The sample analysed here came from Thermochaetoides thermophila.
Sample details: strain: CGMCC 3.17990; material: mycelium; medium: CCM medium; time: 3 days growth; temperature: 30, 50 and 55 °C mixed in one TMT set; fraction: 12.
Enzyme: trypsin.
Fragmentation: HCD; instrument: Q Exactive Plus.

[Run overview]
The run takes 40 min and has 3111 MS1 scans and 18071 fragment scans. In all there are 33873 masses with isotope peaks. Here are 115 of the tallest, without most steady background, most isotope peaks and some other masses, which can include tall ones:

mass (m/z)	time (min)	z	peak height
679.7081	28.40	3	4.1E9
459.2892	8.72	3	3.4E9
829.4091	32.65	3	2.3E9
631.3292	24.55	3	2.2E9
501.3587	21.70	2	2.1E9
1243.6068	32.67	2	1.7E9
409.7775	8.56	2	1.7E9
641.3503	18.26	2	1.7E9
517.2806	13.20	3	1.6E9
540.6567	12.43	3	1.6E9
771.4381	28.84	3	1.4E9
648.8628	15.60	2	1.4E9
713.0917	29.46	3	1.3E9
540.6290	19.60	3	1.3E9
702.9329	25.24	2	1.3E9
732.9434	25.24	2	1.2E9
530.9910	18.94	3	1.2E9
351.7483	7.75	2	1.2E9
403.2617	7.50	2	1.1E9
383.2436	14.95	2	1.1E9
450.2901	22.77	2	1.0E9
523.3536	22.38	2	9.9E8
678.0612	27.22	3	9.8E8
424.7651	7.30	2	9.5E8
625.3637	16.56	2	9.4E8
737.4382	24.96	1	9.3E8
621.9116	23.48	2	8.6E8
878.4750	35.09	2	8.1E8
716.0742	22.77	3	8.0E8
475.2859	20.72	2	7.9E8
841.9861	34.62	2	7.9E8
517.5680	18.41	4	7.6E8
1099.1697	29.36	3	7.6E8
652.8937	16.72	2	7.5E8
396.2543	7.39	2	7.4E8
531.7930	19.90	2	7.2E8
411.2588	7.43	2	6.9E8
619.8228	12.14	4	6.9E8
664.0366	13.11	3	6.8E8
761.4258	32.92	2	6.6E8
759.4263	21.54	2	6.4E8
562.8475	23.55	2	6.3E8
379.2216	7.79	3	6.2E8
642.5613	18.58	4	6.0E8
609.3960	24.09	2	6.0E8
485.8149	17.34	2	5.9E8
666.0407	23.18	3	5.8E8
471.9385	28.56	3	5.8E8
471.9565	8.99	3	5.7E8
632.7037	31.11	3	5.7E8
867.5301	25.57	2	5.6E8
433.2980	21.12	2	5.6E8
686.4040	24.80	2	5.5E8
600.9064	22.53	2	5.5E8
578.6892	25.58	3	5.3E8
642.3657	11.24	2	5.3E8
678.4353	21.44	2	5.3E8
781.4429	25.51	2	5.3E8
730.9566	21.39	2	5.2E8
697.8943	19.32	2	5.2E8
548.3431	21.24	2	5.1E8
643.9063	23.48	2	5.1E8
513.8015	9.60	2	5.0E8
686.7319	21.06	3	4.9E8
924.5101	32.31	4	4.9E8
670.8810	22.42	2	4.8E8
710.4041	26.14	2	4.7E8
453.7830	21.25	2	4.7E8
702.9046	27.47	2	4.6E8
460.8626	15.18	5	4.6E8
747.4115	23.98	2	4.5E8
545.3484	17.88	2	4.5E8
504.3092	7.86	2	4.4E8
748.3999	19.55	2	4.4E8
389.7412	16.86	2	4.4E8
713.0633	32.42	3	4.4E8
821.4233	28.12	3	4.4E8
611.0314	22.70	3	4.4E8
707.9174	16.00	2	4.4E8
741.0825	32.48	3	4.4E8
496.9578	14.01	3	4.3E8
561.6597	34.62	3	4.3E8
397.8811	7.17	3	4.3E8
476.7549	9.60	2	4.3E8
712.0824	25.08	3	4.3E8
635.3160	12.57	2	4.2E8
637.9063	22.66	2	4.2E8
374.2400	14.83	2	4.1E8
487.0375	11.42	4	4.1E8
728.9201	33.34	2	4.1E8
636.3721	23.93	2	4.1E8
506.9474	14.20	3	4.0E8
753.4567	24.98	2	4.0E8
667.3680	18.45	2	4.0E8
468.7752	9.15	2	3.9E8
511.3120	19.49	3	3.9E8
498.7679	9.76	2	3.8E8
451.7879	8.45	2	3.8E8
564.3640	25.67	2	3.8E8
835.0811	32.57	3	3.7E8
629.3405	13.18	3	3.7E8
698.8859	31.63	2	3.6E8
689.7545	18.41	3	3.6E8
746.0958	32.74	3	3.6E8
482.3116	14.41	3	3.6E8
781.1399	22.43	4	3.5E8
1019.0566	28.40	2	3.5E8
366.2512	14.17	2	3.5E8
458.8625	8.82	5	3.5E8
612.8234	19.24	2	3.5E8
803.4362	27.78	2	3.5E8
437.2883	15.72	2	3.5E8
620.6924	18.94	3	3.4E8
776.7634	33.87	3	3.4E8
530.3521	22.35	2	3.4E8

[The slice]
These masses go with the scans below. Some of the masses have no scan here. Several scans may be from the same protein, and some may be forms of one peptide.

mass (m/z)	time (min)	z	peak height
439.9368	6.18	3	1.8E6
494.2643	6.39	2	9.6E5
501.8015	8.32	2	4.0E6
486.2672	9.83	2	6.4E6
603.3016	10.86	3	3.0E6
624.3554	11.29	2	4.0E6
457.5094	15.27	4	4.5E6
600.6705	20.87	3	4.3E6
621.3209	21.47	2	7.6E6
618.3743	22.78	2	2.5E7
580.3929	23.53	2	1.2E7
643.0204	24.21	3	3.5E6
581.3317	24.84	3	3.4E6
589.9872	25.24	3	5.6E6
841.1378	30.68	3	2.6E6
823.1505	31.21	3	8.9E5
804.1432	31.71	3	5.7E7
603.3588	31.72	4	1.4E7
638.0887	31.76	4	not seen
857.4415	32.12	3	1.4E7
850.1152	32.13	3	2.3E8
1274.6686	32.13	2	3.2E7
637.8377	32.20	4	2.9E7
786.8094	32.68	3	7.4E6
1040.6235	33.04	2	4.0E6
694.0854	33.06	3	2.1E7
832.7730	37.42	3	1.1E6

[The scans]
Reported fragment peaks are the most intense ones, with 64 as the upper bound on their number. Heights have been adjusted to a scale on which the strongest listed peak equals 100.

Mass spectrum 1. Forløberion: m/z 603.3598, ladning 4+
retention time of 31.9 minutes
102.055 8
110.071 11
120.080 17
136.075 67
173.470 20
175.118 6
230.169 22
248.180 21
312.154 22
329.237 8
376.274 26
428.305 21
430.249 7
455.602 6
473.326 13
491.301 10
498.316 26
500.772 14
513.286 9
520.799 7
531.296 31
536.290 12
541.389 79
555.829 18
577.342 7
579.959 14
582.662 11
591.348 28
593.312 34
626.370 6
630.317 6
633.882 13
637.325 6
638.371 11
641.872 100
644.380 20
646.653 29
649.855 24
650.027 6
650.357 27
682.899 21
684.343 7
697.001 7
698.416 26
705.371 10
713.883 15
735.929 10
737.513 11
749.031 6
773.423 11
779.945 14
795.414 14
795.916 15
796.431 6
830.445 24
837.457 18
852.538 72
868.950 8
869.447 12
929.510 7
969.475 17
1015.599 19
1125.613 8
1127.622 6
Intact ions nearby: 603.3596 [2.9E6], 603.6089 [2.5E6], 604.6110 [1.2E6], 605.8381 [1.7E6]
Fragment matches: imm(F) (120.080); imm(Y) (136.075); intact tag (230.169); internal-PVD (312.154); b1 (329.237); y1 (376.274); b2 (428.305); y2 (491.301); y4++ (498.316); b3 (541.389); y5++ (555.829); y6++ (591.348); y3 (638.371); y7++ (641.872); y8++ (698.416); b5 (737.513); y9++ (779.945); y10++ (837.457); b6 (852.538); b7 (1015.599)
Possible sequences: {"[TMT6plex]-VVLPVDYITADK[TMT6plex]FDK[TMT6plex]": 0.99}

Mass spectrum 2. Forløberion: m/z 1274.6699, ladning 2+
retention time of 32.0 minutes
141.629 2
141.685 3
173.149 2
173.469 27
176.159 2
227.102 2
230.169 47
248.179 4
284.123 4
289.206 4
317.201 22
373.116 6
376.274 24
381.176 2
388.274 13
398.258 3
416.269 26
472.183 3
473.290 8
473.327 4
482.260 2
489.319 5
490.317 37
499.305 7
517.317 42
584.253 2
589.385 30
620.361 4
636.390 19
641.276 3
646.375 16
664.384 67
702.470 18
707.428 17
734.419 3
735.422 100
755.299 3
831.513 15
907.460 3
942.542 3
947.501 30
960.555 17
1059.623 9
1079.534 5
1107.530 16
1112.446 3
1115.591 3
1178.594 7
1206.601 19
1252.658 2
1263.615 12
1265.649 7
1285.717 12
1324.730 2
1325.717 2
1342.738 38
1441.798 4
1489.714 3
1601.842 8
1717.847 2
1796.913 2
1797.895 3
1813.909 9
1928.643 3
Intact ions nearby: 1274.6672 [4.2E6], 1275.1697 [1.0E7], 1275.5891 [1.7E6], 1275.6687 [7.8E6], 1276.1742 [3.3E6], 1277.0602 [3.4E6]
Fragment matches: internal-PE (227.102); intact tag (230.169); internal-APD (284.123); a1 (289.206); b1 (317.201); internal-PDC[Carbamidomethyl] (373.116); y1 (376.274); a2 (388.274); b2-H2O (398.258); b2 (416.269); internal-PDC[Carbamidomethyl]V (472.183); y2-NH3 (473.290); a3 (489.319); y2 (490.317); b3-H2O (499.305); b3 (517.317); internal-PEVEE (584.253); y3 (589.385); a4 (636.390); b4-H2O (646.375); b4 (664.384); y4 (702.470); a5 (707.428); b5 (735.422); y5 (831.513); y14++ (907.460); y6-H2O (942.542); b7 (947.501); y6 (960.555); y7 (1059.623); a8 (1079.534); b8 (1107.530); b9 (1206.601); b10 (1263.615); y9 (1285.717); y10-H2O (1324.730); y10-NH3 (1325.717); y10 (1342.738); y11 (1441.798); b12 (1489.714); y12 (1601.842); y14 (1813.909)
Possible sequences: {"[TMT6plex]-SVTFAPDC[Carbamidomethyl]VGPEVEEIVNK[TMT6plex]": 0.99}

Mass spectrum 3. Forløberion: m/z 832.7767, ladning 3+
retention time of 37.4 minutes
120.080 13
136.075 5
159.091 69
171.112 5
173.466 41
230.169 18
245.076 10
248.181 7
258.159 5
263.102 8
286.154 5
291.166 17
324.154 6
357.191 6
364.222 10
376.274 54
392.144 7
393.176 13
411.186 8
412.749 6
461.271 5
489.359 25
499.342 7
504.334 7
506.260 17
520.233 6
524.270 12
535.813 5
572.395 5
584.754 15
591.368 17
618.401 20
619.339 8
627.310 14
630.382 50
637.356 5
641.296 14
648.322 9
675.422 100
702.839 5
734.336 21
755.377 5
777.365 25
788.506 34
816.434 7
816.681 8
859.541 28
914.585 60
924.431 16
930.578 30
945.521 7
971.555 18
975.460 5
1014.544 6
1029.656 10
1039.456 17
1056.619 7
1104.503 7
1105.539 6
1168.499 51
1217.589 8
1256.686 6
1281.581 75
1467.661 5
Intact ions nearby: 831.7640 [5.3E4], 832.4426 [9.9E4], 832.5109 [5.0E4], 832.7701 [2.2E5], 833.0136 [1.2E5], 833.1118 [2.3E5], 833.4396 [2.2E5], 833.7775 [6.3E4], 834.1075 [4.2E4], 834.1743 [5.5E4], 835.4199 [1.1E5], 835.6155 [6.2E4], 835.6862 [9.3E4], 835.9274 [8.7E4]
Fragment matches: imm(F) (120.080); imm(W) (159.091); internal-VA (171.112); intact tag (230.169); internal-DE (245.076); internal-WV-CO (258.159); internal-FD (263.102); internal-WV (286.154); internal-WVA (357.191); y1 (376.274); internal-EFD (392.144); y2 (489.359); y3 (618.401); b4 (648.322); y4 (675.422); b5 (777.365); y5 (788.506); y6 (859.541); b6 (924.431); y7 (930.578); b7-CH4SO (975.460); y8 (1029.656); b7 (1039.456); b8-CH4SO (1104.503); b8 (1168.499); b9-CH4SO (1217.589); b9 (1281.581); b10 (1467.661)
Possible sequences: {"[TMT6plex]-M[Oxidation]AAEEFDELWVAAIGEIK[TMT6plex]": 0.99}

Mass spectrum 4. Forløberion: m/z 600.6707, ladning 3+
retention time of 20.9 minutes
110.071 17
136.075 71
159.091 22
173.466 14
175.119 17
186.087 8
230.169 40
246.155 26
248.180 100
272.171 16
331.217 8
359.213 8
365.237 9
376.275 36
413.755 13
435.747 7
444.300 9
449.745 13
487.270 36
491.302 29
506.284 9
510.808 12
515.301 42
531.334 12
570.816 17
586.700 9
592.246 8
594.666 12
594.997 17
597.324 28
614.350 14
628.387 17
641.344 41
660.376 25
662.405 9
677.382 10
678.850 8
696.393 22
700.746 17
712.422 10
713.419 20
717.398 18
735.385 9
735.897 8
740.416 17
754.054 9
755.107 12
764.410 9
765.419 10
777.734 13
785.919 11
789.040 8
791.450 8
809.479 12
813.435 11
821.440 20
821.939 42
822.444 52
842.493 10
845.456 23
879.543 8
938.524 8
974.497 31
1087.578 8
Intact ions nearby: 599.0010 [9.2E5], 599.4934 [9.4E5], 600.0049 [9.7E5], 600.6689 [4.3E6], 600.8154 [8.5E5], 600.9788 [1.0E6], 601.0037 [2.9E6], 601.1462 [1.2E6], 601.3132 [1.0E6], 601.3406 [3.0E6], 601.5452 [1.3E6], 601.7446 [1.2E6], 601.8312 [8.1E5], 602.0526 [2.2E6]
Fragment matches: imm(W) (159.091); y1 (175.119); intact tag (230.169); y2 (272.171); b1 (331.217); y6++ (413.755); b2 (444.300); b3 (531.334); y9++ (570.816); prec-H2O+++ (594.666); prec-NH3+++ (594.997); y4-NH3 (597.324); y4 (614.350); b4 (660.376); y11++ (678.850); y5-NH3 (696.393); y5 (713.419); b5 (717.398); y6-NH3 (809.479); b6 (845.456); y7-NH3 (938.524); b7 (974.497); b8 (1087.578)
Possible sequences: {"[TMT6plex]-TLSEGQELVWRPR": 0.99}

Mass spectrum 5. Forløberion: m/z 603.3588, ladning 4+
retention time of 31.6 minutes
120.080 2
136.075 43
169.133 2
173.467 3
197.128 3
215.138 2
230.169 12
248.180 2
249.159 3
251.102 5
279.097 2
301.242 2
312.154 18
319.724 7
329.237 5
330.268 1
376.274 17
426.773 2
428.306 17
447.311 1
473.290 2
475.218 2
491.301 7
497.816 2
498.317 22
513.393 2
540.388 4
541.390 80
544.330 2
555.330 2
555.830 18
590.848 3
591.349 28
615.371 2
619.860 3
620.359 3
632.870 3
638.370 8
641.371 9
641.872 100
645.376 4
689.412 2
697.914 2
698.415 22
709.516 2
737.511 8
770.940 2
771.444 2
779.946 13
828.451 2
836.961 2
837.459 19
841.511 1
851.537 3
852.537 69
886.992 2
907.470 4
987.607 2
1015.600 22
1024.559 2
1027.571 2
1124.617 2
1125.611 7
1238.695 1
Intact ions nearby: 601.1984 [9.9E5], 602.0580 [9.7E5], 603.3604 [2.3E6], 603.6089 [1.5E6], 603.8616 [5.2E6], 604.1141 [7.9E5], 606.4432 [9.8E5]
Same precursor as scan 1 and at about the same time. Shared peaks include that scan's y3, y4++, y5++, y6++, y7++, y8++, y9++ and y10++.
Fragment matches: imm(F) (120.080); imm(Y) (136.075); internal-PV-CO (169.133); internal-PV (197.128); internal-IT (215.138); intact tag (230.169); internal-DY-CO (251.102); internal-DY (279.097); a1 (301.242); internal-PVD (312.154); b1 (329.237); y1 (376.274); b2 (428.306); y2-H2O (473.290); internal-PVDY (475.218); y2 (491.301); y4++ (498.317); a3 (513.393); b3 (541.390); internal-ADK[TMT6plex] (544.330); y5++ (555.830); y6++ (591.349); y3-H2O (620.359); y7-H2O++ (632.870); y3 (638.370); y7++ (641.872); internal-TADK[TMT6plex] (645.376); y8-H2O++ (689.412); y8++ (698.415); a5 (709.516); b5 (737.511); y9-H2O++ (770.940); y9-H2O++ iso1 (771.444); y9++ (779.946); y10-H2O++ (828.451); y10++ (837.459); b6 (852.537); y11++ (886.992); a7 (987.607); b7 (1015.600)
Possible sequences: {"[TMT6plex]-VVLPVDYITADK[TMT6plex]FDK[TMT6plex]": 0.99}

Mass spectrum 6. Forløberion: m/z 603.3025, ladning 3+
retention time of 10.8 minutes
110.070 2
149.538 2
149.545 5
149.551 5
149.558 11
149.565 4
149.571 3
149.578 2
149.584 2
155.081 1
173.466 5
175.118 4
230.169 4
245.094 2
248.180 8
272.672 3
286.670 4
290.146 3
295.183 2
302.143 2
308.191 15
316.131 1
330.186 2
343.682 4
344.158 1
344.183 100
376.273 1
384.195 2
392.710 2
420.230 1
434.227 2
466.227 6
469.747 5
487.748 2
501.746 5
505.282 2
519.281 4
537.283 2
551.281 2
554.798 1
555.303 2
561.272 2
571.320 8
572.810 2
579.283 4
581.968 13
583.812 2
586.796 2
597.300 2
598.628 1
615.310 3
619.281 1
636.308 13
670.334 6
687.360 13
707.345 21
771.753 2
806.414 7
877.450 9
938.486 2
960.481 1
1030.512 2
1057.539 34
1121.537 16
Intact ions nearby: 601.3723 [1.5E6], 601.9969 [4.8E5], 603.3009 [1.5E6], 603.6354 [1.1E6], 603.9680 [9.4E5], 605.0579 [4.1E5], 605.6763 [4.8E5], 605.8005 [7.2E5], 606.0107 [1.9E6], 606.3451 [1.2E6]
Fragment matches: internal-GP (155.081); y1 (175.118); intact tag (230.169); internal-PM[Oxidation] (245.094); b3++ (286.670); y5++ (290.146); y3-NH3 (302.143); internal-PM[Oxidation]A (316.131); b4++ (344.183); b5-NH3++ (384.195); b5++ (392.710); b6++ (466.227); b7++ (501.746); b8++ (551.281); b3-NH3 (555.303); y11++ (561.272); y5 (579.283); prec-CH4SO+++ (581.968); b9++ (586.796); prec-H2O+++ (597.300); b10++ (615.310); y6-NH3 (619.281); y6 (636.308); b4-NH3 (670.334); b4 (687.360); y7 (707.345); y8 (806.414); y9 (877.450); b7-CH4SO (938.486); y10-CH4SO (960.481); y11-CH4SO (1057.539); y11 (1121.537)
Possible sequences: {"[TMT6plex]-RGEDPM[Oxidation]AVAGPYGSR": 0.99}

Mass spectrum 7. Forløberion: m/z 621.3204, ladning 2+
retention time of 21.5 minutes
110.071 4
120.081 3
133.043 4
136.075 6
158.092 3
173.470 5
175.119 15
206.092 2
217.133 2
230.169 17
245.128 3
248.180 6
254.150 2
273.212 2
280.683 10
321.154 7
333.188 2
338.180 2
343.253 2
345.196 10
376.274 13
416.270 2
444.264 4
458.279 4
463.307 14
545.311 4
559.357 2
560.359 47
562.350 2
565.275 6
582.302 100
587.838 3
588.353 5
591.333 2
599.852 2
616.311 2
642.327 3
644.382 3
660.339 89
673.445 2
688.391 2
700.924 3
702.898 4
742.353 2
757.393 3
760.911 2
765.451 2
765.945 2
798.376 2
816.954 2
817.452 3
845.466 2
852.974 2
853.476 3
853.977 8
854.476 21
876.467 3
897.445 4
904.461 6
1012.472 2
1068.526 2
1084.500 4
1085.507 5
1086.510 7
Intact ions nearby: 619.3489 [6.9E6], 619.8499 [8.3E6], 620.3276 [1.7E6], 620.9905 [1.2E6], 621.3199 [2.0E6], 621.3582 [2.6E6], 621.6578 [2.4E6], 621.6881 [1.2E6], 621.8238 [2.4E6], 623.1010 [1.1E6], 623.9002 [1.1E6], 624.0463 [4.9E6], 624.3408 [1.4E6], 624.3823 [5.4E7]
Fragment matches: imm(F) (120.081); imm(Y) (136.075); y1-NH3 (158.092); y1 (175.119); internal-PF-CO (217.133); intact tag (230.169); internal-PF (245.128); y2-NH3 (321.154); y2 (338.180); b1 (345.196); a2 (416.270); b2 (444.264); b3 (545.311); y4-NH3 (565.275); y4 (582.302); b4-H2O (642.327); b4 (660.339); b5 (757.393); y6 (798.376); a6 (876.467); y7 (897.445); b6 (904.461)
Possible sequences: {"[TMT6plex]-DVTDPFYR": 0.99}

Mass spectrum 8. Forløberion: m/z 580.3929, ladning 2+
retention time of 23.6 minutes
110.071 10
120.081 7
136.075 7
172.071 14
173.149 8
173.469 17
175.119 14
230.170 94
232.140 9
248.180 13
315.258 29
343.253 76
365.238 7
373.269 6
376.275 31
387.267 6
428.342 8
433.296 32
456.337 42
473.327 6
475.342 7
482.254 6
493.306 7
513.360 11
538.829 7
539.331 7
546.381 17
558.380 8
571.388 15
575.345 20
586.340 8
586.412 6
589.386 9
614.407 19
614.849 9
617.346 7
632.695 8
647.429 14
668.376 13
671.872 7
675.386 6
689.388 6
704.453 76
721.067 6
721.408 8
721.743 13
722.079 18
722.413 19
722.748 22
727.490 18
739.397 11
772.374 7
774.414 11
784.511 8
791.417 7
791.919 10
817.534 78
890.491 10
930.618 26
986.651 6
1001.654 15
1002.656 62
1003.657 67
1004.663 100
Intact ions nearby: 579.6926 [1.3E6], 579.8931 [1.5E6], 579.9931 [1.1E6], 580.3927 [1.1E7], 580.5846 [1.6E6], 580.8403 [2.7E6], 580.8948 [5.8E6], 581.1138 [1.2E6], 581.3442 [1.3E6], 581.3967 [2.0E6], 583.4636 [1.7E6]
Fragment matches: intact tag (230.170); a1 (315.258); b1 (343.253); y1 (376.275); a2 (428.342); y2 (433.296); b2 (456.337); b3 (513.360); y3 (546.381); prec-H2O++ (571.388); a4 (586.412); b4 (614.407); y4 (647.429); y5 (704.453); b5 (727.490); b6 (784.511); y6 (817.534)
Possible sequences: {"[TMT6plex]-LIGTLGK[TMT6plex]": 0.80, "[TMT6plex]-LLGTIGK[TMT6plex]": 0.10}

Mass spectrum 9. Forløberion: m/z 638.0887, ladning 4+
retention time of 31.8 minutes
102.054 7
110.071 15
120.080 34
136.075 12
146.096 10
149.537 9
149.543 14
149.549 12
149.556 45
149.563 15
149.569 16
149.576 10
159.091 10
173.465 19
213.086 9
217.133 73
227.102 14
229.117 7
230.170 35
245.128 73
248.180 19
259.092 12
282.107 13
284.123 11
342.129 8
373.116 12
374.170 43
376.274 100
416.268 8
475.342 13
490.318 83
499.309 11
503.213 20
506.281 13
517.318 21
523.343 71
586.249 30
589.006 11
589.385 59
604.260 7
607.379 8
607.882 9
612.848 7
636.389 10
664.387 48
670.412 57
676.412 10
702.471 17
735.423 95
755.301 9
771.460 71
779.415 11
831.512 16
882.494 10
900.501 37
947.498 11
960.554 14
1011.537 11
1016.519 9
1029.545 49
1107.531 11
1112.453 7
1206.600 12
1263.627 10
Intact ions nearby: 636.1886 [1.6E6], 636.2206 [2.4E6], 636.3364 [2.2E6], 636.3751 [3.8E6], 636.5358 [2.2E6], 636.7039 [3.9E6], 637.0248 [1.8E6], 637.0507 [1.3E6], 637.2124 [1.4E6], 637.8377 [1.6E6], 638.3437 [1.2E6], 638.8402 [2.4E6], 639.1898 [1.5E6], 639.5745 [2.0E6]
Fragment matches: imm(E) (102.054); imm(F) (120.080); intact tag (230.170); internal-APD (284.123); internal-PDC[Carbamidomethyl] (373.116); y1 (376.274); b2 (416.268); y2 (490.318); b3-H2O (499.309); b3 (517.318); y3 (589.385); a4 (636.389); b4 (664.387); y4 (702.471); b5 (735.423); y5 (831.512); b7 (947.498); y6 (960.554); y16++ (1016.519); b8 (1107.531); b9 (1206.600); b10 (1263.627)
Possible sequences: {"[TMT6plex]-SVTFAPDC[Carbamidomethyl]VGPEVEEIVNK[TMT6plex] at M+1": 0.99}

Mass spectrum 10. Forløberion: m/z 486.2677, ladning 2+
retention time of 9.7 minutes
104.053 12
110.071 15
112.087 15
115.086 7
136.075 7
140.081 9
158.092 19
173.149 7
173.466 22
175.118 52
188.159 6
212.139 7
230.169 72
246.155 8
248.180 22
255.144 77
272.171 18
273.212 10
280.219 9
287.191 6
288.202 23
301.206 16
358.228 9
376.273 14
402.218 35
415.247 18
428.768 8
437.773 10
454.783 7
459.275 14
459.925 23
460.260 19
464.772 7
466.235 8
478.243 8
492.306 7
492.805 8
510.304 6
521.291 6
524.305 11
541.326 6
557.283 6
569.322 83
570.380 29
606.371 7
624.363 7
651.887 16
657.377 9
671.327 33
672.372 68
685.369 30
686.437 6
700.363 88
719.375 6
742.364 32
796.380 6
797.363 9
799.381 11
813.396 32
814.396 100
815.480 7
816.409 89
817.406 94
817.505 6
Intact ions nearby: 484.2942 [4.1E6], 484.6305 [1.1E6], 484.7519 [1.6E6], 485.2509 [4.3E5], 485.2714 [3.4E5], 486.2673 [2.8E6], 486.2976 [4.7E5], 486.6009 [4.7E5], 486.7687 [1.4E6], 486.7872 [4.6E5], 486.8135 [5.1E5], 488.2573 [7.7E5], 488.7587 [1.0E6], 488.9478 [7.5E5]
Fragment matches: imm(M) (104.053); imm(R-NH3) (112.087); y1-NH3 (158.092); y1 (175.118); intact tag (230.169); y2-NH3 (255.144); y2 (272.171); a1 (273.212); b1 (301.206); b2 (358.228); b3 (415.247); a5 (541.326); y5 (557.283); b5 (569.322); y7 (671.327); a6 (672.372); b6 (700.363)
Possible sequences: {"[TMT6plex]-AGGPGMPR": 0.99}

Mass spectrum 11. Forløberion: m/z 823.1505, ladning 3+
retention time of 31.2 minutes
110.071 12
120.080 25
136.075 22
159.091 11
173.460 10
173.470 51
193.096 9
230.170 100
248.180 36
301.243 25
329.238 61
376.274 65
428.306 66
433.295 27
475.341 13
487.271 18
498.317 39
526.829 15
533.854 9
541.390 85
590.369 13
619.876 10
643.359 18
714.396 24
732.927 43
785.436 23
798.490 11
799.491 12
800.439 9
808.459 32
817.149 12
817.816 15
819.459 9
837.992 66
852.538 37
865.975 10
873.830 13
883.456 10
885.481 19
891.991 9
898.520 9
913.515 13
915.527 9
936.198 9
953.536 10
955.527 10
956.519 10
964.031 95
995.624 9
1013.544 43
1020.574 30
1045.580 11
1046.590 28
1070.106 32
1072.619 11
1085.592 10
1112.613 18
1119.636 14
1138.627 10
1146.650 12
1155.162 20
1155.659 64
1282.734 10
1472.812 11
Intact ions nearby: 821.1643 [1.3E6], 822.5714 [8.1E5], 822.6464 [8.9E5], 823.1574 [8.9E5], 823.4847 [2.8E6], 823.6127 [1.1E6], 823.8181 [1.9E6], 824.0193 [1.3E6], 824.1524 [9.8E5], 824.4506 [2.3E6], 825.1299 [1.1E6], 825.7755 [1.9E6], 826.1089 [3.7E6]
Fragment matches: -
Possible sequences: none found

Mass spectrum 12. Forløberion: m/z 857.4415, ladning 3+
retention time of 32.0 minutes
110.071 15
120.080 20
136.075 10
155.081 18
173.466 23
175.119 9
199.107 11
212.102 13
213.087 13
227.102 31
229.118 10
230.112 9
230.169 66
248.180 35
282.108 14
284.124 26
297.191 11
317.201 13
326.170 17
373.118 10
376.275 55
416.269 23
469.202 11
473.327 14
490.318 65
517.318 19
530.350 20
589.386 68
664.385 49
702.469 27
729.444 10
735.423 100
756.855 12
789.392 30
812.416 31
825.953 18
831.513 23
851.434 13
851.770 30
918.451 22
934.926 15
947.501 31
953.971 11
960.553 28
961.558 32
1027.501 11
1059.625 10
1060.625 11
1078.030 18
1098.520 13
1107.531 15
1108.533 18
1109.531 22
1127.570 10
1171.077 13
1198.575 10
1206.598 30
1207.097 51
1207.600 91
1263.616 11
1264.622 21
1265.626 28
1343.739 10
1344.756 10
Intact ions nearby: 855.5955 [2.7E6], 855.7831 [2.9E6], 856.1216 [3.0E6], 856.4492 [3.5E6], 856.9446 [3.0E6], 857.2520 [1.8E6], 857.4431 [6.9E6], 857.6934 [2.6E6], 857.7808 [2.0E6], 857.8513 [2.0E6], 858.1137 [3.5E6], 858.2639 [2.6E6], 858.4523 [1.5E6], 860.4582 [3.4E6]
Relative to scan 2, the neutral mass is about 21.98 Da heavier. Shared peaks include that scan's b10, y1, y2, y3, y4, y5, y6 and y7. Moved by the same mass, divided by the ion's charge: that scan's y14++ to 918.451.
Fragment matches: imm(F) (120.080); internal-GP (155.081); internal-PD (213.087); internal-VE (229.118); intact tag (230.169); internal-APD (284.124); b1 (317.201); internal-PDC[Carbamidomethyl] (373.118); y1 (376.275); b2 (416.269); y2 (490.318); b3 (517.318); y3 (589.386); b4 (664.385); y4 (702.469); b5 (735.423); y12++ (812.416); y5 (831.513); prec-H2O+++ (851.434); prec-NH3+++ (851.770); y14++ (918.451); b7 (947.501); y15++ (953.971); y6 (960.553); y6 iso1 (961.558); y16++ (1027.501); y7 (1059.625); y7 iso1 (1060.625); y17++ (1078.030); b8 (1107.531); b8 iso1 (1108.533); b8 iso2 (1109.531); y18++ (1127.570); b9 (1206.598); b10 (1263.616)
Possible sequences: {"[TMT6plex]-SVTFAPDC[Carbamidomethyl]VGPEVEEIVNK[TMT6plex] + a sodium ion in place of a proton (+21.982 Da) (site open)": 0.90}

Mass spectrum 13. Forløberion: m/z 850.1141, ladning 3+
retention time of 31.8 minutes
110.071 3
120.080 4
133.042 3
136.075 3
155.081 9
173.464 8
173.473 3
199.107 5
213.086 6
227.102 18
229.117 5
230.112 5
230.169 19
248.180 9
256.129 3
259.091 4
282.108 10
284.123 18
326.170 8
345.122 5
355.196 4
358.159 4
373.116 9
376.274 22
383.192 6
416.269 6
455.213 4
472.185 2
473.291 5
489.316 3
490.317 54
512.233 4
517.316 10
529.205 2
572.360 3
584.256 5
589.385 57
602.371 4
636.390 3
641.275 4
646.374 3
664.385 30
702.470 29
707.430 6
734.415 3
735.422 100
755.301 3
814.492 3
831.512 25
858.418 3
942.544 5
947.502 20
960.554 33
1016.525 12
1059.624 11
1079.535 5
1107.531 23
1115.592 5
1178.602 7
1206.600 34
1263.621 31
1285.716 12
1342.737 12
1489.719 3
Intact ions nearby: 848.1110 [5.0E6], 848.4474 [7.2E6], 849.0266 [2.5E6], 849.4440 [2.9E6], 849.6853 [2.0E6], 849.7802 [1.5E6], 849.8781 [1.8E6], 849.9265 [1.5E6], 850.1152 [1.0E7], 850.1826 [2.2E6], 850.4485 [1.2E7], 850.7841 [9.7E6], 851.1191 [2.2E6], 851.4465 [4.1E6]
The same neutral mass as scan 2, at another charge and at about the same time. Shared peaks include that scan's y2, y3, y4, y5, y6, y7, y9 and y10.
Fragment matches: imm(F) (120.080); imm(C(cam)) (133.042); internal-GP (155.081); internal-PE-CO (199.107); internal-PD (213.086); internal-PE (227.102); internal-EV (229.117); intact tag (230.169); internal-EE (259.091); internal-APD (284.123); internal-PEV (326.170); internal-EVE (358.159); internal-PDC[Carbamidomethyl] (373.116); y1 (376.274); internal-VGPE (383.192); b2 (416.269); internal-PEVE (455.213); internal-PDC[Carbamidomethyl]V (472.185); y2-NH3 (473.291); y2 (490.317); b3 (517.316); internal-PDC[Carbamidomethyl]VG (529.205); y3-NH3 (572.360); internal-PEVEE (584.256); y3 (589.385); a4 (636.390); b4-H2O (646.374); b4 (664.385); y4 (702.470); a5 (707.430); b5 (735.422); y5-NH3 (814.492); y5 (831.512); y6-H2O (942.544); b7 (947.502); y6 (960.554); y7 (1059.624); a8 (1079.535); b8 (1107.531); a9 (1178.602); b9 (1206.600); b10 (1263.621); y9 (1285.716); y10 (1342.737); b12 (1489.719)
Possible sequences: {"[TMT6plex]-SVTFAPDC[Carbamidomethyl]VGPEVEEIVNK[TMT6plex]": 0.99}

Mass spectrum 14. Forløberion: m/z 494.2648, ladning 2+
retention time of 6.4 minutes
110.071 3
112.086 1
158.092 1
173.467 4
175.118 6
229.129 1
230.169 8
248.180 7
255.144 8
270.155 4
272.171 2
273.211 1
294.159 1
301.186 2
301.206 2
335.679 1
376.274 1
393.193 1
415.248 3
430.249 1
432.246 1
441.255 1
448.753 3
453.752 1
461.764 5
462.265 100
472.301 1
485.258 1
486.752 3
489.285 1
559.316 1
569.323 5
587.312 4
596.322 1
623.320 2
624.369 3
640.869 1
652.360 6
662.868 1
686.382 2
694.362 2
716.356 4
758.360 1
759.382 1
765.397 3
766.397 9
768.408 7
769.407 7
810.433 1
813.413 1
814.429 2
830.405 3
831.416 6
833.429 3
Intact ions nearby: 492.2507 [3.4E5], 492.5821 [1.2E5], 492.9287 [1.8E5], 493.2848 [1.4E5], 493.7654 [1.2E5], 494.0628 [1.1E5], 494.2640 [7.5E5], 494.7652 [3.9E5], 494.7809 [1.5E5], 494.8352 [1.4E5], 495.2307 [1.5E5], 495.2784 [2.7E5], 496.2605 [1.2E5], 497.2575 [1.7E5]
Relative to scan 10, this peptide measures about 15.99 Da heavier. Recurring here: scan 10's b1, b3, b5, y1 and y2. Moved by the same mass: that scan's b6 to 716.356.
Fragment matches: imm(R-NH3) (112.086); y1-NH3 (158.092); y1 (175.118); intact tag (230.169); y2-NH3 (255.144); y2 (272.171); a1 (273.211); b1 (301.206); b3 (415.248); prec-CH4SO++ (462.265); prec-H2O++ (485.258); b5 (569.323); y7-CH4SO (623.320); b6-CH4SO (652.360); b6 (716.356); b7 (813.413)
Possible sequences: {"[TMT6plex]-AGGPGM[Oxidation]PR": 0.90}

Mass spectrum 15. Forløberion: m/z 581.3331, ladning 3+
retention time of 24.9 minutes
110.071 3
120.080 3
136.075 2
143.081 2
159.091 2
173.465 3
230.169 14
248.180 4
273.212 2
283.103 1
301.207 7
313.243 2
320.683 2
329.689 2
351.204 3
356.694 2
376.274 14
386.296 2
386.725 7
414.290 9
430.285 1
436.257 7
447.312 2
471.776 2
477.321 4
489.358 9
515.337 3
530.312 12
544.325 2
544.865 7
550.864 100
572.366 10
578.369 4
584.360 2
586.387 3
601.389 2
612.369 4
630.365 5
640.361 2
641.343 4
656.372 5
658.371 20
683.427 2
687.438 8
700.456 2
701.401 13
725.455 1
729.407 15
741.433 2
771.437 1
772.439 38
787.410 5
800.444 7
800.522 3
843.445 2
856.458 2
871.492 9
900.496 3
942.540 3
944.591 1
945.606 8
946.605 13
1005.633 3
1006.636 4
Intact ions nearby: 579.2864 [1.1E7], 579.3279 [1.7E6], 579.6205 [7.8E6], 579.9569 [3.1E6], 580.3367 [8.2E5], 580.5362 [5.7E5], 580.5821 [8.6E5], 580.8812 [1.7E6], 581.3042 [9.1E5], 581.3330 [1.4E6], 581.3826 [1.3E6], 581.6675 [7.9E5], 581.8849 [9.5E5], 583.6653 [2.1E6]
Fragment matches: intact tag (230.169); a1 (273.212); internal-QN[Ammonia-loss]G (283.103); b1 (301.207); y4++ (329.689); y5-NH3++ (356.694); y1 (376.274); b3 (515.337); y3 (530.312); b4 (630.365); y4-H2O (640.361); y4-NH3 (641.343); y4 (658.371); b5 (701.401); y5 (729.407); b6 (772.439); y6 (800.444); prec++ (871.492); b8 (942.540)
Possible sequences: {"[TMT6plex]-ATLDAAVAAAQN[Ammonia-loss]GK[TMT6plex]": 0.40, "[TMT6plex]-ATLDAAVAAAQ[Ammonia-loss]NGK[TMT6plex]": 0.30}

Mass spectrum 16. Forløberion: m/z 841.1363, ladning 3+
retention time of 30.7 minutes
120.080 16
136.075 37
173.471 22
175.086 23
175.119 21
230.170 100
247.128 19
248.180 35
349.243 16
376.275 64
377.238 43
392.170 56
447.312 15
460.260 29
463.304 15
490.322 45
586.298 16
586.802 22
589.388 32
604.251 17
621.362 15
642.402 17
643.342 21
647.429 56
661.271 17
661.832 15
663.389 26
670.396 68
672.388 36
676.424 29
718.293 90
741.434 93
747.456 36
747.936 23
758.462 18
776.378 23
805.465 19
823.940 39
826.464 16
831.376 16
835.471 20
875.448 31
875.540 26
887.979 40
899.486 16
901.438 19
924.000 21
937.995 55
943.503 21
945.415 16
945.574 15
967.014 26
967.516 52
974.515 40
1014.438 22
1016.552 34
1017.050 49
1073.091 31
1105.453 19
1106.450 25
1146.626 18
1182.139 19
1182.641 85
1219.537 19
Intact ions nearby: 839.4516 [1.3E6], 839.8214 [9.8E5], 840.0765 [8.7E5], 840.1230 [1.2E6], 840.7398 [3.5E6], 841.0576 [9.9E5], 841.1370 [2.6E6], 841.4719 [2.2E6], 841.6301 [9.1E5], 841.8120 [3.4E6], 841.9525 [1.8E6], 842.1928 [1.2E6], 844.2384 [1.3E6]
Fragment matches: imm(F) (120.080); intact tag (230.170); a1 (349.243); y1 (376.275); b1 (377.238); y2 (463.304); b2 (490.322); b3 (589.388); y4 (647.429); b4 (676.424); b5 (747.456); b13++ (823.940); prec-NH3+++ (835.471); y6 (875.540); y14++ (887.979); b15++ (937.995); y16++ (967.014); y16++ iso1 (967.516); y17++ (1016.552); y17++ iso1 (1017.050); y18++ (1073.091)
Possible sequences: {"[TMT6plex]-FIVSAPTPFGREDLDALSK[TMT6plex]": 0.99}

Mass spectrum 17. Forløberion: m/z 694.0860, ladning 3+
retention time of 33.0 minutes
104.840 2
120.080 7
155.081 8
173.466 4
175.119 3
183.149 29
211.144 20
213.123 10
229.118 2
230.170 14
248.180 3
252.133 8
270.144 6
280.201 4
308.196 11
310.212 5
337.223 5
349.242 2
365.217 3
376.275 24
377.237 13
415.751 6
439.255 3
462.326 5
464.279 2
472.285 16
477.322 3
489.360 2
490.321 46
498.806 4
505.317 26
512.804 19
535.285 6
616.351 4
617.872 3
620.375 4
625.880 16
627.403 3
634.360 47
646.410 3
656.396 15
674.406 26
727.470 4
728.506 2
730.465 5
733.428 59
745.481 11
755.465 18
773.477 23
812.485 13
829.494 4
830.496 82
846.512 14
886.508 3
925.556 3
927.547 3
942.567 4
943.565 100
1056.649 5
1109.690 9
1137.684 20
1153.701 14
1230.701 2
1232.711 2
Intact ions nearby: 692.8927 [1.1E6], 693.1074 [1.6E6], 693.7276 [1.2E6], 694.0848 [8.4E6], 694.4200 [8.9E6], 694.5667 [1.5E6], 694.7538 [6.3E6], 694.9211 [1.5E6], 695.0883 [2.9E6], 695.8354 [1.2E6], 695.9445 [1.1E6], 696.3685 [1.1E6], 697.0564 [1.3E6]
Fragment matches: imm(F) (120.080); internal-GP (155.081); internal-IP-CO (183.149); internal-IP (211.144); internal-VE (229.118); intact tag (230.170); internal-GPP (252.133); internal-PPL (308.196); internal-PIV (310.212); a1 (349.242); internal-GPPL (365.217); y1 (376.275); b1 (377.237); internal-PIVE (439.255); a2 (462.326); y6++ (472.285); b2 (490.321); y2 (505.317); internal-PSVGPP (535.285); y3-H2O (616.351); y9++ (625.880); y3 (634.360); a4 (646.410); b4-H2O (656.396); b4 (674.406); y4 (733.428); a5 (745.481); b5-H2O (755.465); b5 (773.477); b6-H2O (812.485); b6 (830.496); y5 (846.512); y6-H2O (925.556); b7 (927.547); y6 (943.565); y7 (1056.649); a9 (1109.690); b9 (1137.684); y8 (1153.701)
Possible sequences: {"[TMT6plex]-FIPSVGPPLPIVEEK[TMT6plex]": 0.99}

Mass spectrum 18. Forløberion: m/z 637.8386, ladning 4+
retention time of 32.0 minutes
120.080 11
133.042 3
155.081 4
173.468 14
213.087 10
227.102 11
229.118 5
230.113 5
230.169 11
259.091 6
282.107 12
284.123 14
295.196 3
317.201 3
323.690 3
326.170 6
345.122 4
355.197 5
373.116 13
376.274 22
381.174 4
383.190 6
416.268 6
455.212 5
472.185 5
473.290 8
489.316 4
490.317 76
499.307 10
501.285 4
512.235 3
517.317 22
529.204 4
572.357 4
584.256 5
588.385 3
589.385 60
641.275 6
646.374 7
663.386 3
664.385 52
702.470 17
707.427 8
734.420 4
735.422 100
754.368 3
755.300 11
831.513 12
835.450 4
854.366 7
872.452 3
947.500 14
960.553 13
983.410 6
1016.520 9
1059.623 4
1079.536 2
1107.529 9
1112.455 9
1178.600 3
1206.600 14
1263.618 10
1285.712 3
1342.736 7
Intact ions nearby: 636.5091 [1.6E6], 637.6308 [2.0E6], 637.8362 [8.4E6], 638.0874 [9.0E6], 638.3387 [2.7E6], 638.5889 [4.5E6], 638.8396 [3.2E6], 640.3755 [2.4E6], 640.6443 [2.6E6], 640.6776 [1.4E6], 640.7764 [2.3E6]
The same neutral mass as scan 2, in a different charge state and at about the same time. The peaks in common include that scan's y2, y3, y4, y5, y6, y7, y9 and y10.
Fragment matches: imm(F) (120.080); imm(C(cam)) (133.042); internal-GP (155.081); internal-PD (213.087); internal-PE (227.102); internal-EV (229.118); intact tag (230.169); internal-EE (259.091); internal-APD (284.123); y3++ (295.196); b1 (317.201); internal-PEV (326.170); internal-PDC[Carbamidomethyl] (373.116); y1 (376.274); internal-VGPE (383.190); b2 (416.268); internal-PEVE (455.212); internal-PDC[Carbamidomethyl]V (472.185); y2-NH3 (473.290); y2 (490.317); b3-H2O (499.307); b3 (517.317); internal-PDC[Carbamidomethyl]VG (529.204); y3-NH3 (572.357); internal-PEVEE (584.256); y3 (589.385); b4-H2O (646.374); b4 (664.385); y4 (702.470); a5 (707.427); b5 (735.422); y5 (831.513); b7 (947.500); y6 (960.553); y16++ (1016.520); y7 (1059.623); a8 (1079.536); b8 (1107.529); a9 (1178.600); b9 (1206.600); b10 (1263.618); y9 (1285.712); y10 (1342.736)
Possible sequences: {"[TMT6plex]-SVTFAPDC[Carbamidomethyl]VGPEVEEIVNK[TMT6plex]": 0.99}

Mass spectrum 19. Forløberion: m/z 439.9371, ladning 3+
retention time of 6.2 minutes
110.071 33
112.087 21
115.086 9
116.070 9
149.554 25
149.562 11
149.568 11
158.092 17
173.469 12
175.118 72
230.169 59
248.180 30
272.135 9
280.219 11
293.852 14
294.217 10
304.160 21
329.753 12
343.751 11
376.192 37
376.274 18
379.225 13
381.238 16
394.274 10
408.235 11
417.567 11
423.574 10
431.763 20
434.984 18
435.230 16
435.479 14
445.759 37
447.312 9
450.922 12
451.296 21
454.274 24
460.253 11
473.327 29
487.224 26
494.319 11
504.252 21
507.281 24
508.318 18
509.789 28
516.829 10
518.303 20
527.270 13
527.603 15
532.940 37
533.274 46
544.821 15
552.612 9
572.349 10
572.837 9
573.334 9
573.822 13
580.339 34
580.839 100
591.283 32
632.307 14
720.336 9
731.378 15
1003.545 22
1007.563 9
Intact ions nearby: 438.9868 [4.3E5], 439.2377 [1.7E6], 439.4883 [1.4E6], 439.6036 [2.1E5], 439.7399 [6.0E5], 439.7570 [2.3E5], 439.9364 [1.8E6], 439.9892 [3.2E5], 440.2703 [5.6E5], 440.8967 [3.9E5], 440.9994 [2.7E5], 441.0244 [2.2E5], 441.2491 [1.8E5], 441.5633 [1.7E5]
Fragment matches: imm(R-NH3) (112.087); y1-NH3 (158.092); y1 (175.118); intact tag (230.169); b1++ (294.217); b2++ (343.751); b3++ (394.274); b4++ (451.296); b5++ (508.318); b6++ (572.349); y5 (632.307); y6 (731.378)
Possible sequences: {"[TMT6plex]-K[TMT6plex]VTNNQR": 0.99}

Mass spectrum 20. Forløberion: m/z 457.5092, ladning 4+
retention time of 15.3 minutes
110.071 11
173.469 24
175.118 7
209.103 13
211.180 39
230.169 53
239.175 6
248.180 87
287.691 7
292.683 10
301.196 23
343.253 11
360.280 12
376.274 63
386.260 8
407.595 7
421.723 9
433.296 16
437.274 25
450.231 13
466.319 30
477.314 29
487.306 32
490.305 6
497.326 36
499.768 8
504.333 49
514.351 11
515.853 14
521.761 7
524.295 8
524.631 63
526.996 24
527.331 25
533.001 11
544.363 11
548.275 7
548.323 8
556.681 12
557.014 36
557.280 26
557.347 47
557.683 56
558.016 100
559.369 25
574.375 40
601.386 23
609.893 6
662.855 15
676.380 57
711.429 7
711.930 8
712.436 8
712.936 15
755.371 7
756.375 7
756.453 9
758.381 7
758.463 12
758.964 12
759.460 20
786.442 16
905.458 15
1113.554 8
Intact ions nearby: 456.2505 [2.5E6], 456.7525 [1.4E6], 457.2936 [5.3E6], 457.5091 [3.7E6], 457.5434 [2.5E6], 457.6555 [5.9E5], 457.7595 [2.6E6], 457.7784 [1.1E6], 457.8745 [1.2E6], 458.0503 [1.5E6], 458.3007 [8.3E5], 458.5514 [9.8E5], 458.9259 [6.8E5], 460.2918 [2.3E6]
Fragment matches: imm(H) (110.071); intact tag (230.169); y3-NH3++ (292.683); y3++ (301.196); y1 (376.274); b6++ (421.723); b7++ (450.231); y2-NH3 (487.306); b8++ (499.768); y2 (504.333); b9-H2O++ (548.275); b9++ (557.280); y3 (601.386); b9 (1113.554)
Possible sequences: {"[TMT6plex]-AHSSMVGVDLPQK[TMT6plex]": 0.99}

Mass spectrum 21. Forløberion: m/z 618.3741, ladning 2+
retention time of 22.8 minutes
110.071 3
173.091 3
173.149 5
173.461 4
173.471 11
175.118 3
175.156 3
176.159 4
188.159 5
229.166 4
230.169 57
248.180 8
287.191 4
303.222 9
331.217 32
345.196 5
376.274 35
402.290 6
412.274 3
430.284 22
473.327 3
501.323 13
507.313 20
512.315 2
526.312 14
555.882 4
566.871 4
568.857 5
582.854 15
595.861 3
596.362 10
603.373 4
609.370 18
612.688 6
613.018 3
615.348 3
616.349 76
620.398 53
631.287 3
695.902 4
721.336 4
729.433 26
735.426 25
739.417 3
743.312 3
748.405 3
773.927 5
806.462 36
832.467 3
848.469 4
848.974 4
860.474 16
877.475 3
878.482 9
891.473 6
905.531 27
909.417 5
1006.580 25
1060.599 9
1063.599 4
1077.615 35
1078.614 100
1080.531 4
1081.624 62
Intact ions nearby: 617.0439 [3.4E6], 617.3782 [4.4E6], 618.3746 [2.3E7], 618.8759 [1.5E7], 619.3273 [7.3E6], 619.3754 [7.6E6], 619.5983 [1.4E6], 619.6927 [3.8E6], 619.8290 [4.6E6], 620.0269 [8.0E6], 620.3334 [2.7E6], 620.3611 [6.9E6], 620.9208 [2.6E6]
Fragment matches: intact tag (230.169); a1 (303.222); b1 (331.217); y1 (376.274); a2 (402.290); b2-H2O (412.274); b2 (430.284); a3 (473.327); b3 (501.323); y2 (507.313); y3-NH3 (603.373); prec-H2O++ (609.370); b4 (616.349); y3 (620.398); b5 (729.433); y4 (735.426); y5 (806.462); b6 (860.474); y6 (905.531)
Possible sequences: {"[TMT6plex]-TVADLMK[TMT6plex]": 0.99}

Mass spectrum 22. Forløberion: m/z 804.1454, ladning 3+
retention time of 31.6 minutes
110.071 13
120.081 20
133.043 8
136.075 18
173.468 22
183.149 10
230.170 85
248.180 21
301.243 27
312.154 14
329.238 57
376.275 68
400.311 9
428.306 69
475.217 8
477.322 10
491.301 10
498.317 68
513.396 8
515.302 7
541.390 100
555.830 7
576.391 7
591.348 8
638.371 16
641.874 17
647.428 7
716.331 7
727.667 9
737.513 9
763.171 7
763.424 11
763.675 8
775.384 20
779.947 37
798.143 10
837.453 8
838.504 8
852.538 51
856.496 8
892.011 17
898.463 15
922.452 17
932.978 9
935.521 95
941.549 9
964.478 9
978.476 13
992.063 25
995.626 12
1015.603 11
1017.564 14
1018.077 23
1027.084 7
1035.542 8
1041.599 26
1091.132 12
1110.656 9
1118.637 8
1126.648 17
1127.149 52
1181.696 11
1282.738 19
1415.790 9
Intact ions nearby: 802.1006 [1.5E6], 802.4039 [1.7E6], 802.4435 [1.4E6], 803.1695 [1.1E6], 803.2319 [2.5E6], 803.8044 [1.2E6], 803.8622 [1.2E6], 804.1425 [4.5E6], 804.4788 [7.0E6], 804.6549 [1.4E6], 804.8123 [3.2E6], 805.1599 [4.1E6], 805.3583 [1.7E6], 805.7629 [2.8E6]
Same neutral mass as scan 1, in a different charge state and at about the same time. The peaks in common include scan 1's y2, y3, y4++, y5++, y6++, y7++, y9++ and y10++.
Fragment matches: imm(F) (120.081); imm(Y) (136.075); intact tag (230.170); a1 (301.243); internal-PVD (312.154); b1 (329.238); y1 (376.275); a2 (400.311); b2 (428.306); internal-PVDY (475.217); y2 (491.301); y4++ (498.317); a3 (513.396); b3 (541.390); y5++ (555.830); y6++ (591.348); y3 (638.371); y7++ (641.874); b5 (737.513); y9++ (779.947); prec-H2O+++ (798.143); y10++ (837.453); b6 (852.538); y12++ (935.521); y13++ (992.063); y4 (995.626); b7 (1015.603); b14++ (1018.077); y14++ (1041.599); y5 (1110.656); y6 (1181.696); y7 (1282.738); b11 (1415.790)
Possible sequences: {"[TMT6plex]-VVLPVDYITADK[TMT6plex]FDK[TMT6plex]": 0.99}

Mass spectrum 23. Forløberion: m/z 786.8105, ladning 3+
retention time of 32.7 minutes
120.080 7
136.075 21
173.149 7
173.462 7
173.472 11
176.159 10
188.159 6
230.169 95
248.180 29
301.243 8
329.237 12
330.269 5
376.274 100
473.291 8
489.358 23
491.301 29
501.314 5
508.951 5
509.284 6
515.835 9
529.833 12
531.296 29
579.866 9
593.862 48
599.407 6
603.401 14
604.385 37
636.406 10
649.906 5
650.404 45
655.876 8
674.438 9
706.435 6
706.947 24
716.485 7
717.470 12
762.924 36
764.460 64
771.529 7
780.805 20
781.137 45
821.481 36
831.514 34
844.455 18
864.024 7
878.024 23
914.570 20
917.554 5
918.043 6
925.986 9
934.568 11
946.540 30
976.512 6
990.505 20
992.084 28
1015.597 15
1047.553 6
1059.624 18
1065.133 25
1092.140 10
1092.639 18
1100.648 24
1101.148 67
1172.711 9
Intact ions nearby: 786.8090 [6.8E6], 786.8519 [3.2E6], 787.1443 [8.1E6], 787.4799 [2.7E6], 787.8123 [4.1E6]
Fragment matches: -
Possible sequences: no confident match

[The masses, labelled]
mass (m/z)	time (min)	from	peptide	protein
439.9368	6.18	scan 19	[TMT6plex]-K[TMT6plex]VTNNQR	Phosphoglycerate kinase (G0S7X8)
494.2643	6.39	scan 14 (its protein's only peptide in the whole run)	[TMT6plex]-AGGPGM[Oxidation]PR	Programmed cell death protein 2 C-terminal domain-containing protein (G0S2Z8) (rests on one peptide)
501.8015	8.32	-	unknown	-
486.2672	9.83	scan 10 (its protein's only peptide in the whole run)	[TMT6plex]-AGGPGMPR	Programmed cell death protein 2 C-terminal domain-containing protein (G0S2Z8) (rests on one peptide)
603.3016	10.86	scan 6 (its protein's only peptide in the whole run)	[TMT6plex]-RGEDPM[Oxidation]AVAGPYGSR	Eukaryotic translation initiation factor 3 subunit L (G0S6U7) (rests on one peptide)
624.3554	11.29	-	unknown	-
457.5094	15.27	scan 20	[TMT6plex]-AHSSMVGVDLPQK[TMT6plex]	Phosphoglycerate kinase (G0S7X8)
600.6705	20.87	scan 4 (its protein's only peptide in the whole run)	[TMT6plex]-TLSEGQELVWRPR	Uncharacterized protein (G0S9G9) (rests on one peptide)
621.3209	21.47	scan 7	[TMT6plex]-DVTDPFYR	Eukaryotic translation initiation factor 5-like protein (G0S5E7)
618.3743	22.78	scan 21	[TMT6plex]-TVADLMK[TMT6plex]	Phosphoglycerate kinase (G0S7X8)
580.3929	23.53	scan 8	[TMT6plex]-LIGTLGK[TMT6plex] (I or L uncertain)	Eukaryotic translation initiation factor 5-like protein (G0S5E7)
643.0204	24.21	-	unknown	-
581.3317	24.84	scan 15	[TMT6plex]-ATLDAAVAAAQN[Ammonia-loss]GK[TMT6plex] (only a guess)	Phosphoglycerate kinase (G0S7X8), if the peptide is right
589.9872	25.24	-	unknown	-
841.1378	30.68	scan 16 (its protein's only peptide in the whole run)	[TMT6plex]-FIVSAPTPFGREDLDALSK[TMT6plex]	NAD-dependent epimerase/dehydratase domain-containing protein (G0RZQ3) (rests on one peptide)
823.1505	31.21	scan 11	unknown	-
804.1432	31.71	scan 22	[TMT6plex]-VVLPVDYITADK[TMT6plex]FDK[TMT6plex]	Phosphoglycerate kinase (G0S7X8)
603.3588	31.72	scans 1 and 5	[TMT6plex]-VVLPVDYITADK[TMT6plex]FDK[TMT6plex]	Phosphoglycerate kinase (G0S7X8)
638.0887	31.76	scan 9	[TMT6plex]-SVTFAPDC[Carbamidomethyl]VGPEVEEIVNK[TMT6plex] at M+1	Phosphoglycerate kinase (G0S7X8)
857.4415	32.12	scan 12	[TMT6plex]-SVTFAPDC[Carbamidomethyl]VGPEVEEIVNK[TMT6plex] plus a sodium ion in place of a proton (+21.982 Da), site not determined	Phosphoglycerate kinase (G0S7X8)
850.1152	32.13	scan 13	[TMT6plex]-SVTFAPDC[Carbamidomethyl]VGPEVEEIVNK[TMT6plex]	Phosphoglycerate kinase (G0S7X8)
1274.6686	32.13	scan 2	[TMT6plex]-SVTFAPDC[Carbamidomethyl]VGPEVEEIVNK[TMT6plex]	Phosphoglycerate kinase (G0S7X8)
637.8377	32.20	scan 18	[TMT6plex]-SVTFAPDC[Carbamidomethyl]VGPEVEEIVNK[TMT6plex]	Phosphoglycerate kinase (G0S7X8)
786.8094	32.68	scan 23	unknown	-
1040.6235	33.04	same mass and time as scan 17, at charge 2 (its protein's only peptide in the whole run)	[TMT6plex]-FIPSVGPPLPIVEEK[TMT6plex]	Alpha-1,2-mannosyltransferase-like protein (G0SFX3) (rests on one peptide)
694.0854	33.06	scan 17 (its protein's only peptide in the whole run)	[TMT6plex]-FIPSVGPPLPIVEEK[TMT6plex]	Alpha-1,2-mannosyltransferase-like protein (G0SFX3) (rests on one peptide)
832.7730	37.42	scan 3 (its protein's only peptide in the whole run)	[TMT6plex]-M[Oxidation]AAEEFDELWVAAIGEIK[TMT6plex]	LEM-like domain-containing protein (G0SET8) (rests on one peptide)

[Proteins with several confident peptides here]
- Scans 1, 2, 5, 9, 12, 13, 18, 19, 20, 21 and 22: 5 peptides of Phosphoglycerate kinase (CTHT_0037370, G0S7X8, Chaetomium thermophilum). These scans cover residues 34-40, 92-110, 172-184, 265-271 and 280-294 of its 418 residues. Scan 15 may belong here too.
- Scans 7 and 8: 2 peptides of Eukaryotic translation initiation factor 5-like protein (CTHT_0024540, G0S5E7, Chaetomium thermophilum). These scans cover residues 10-17 and 355-361 of its 433 residues.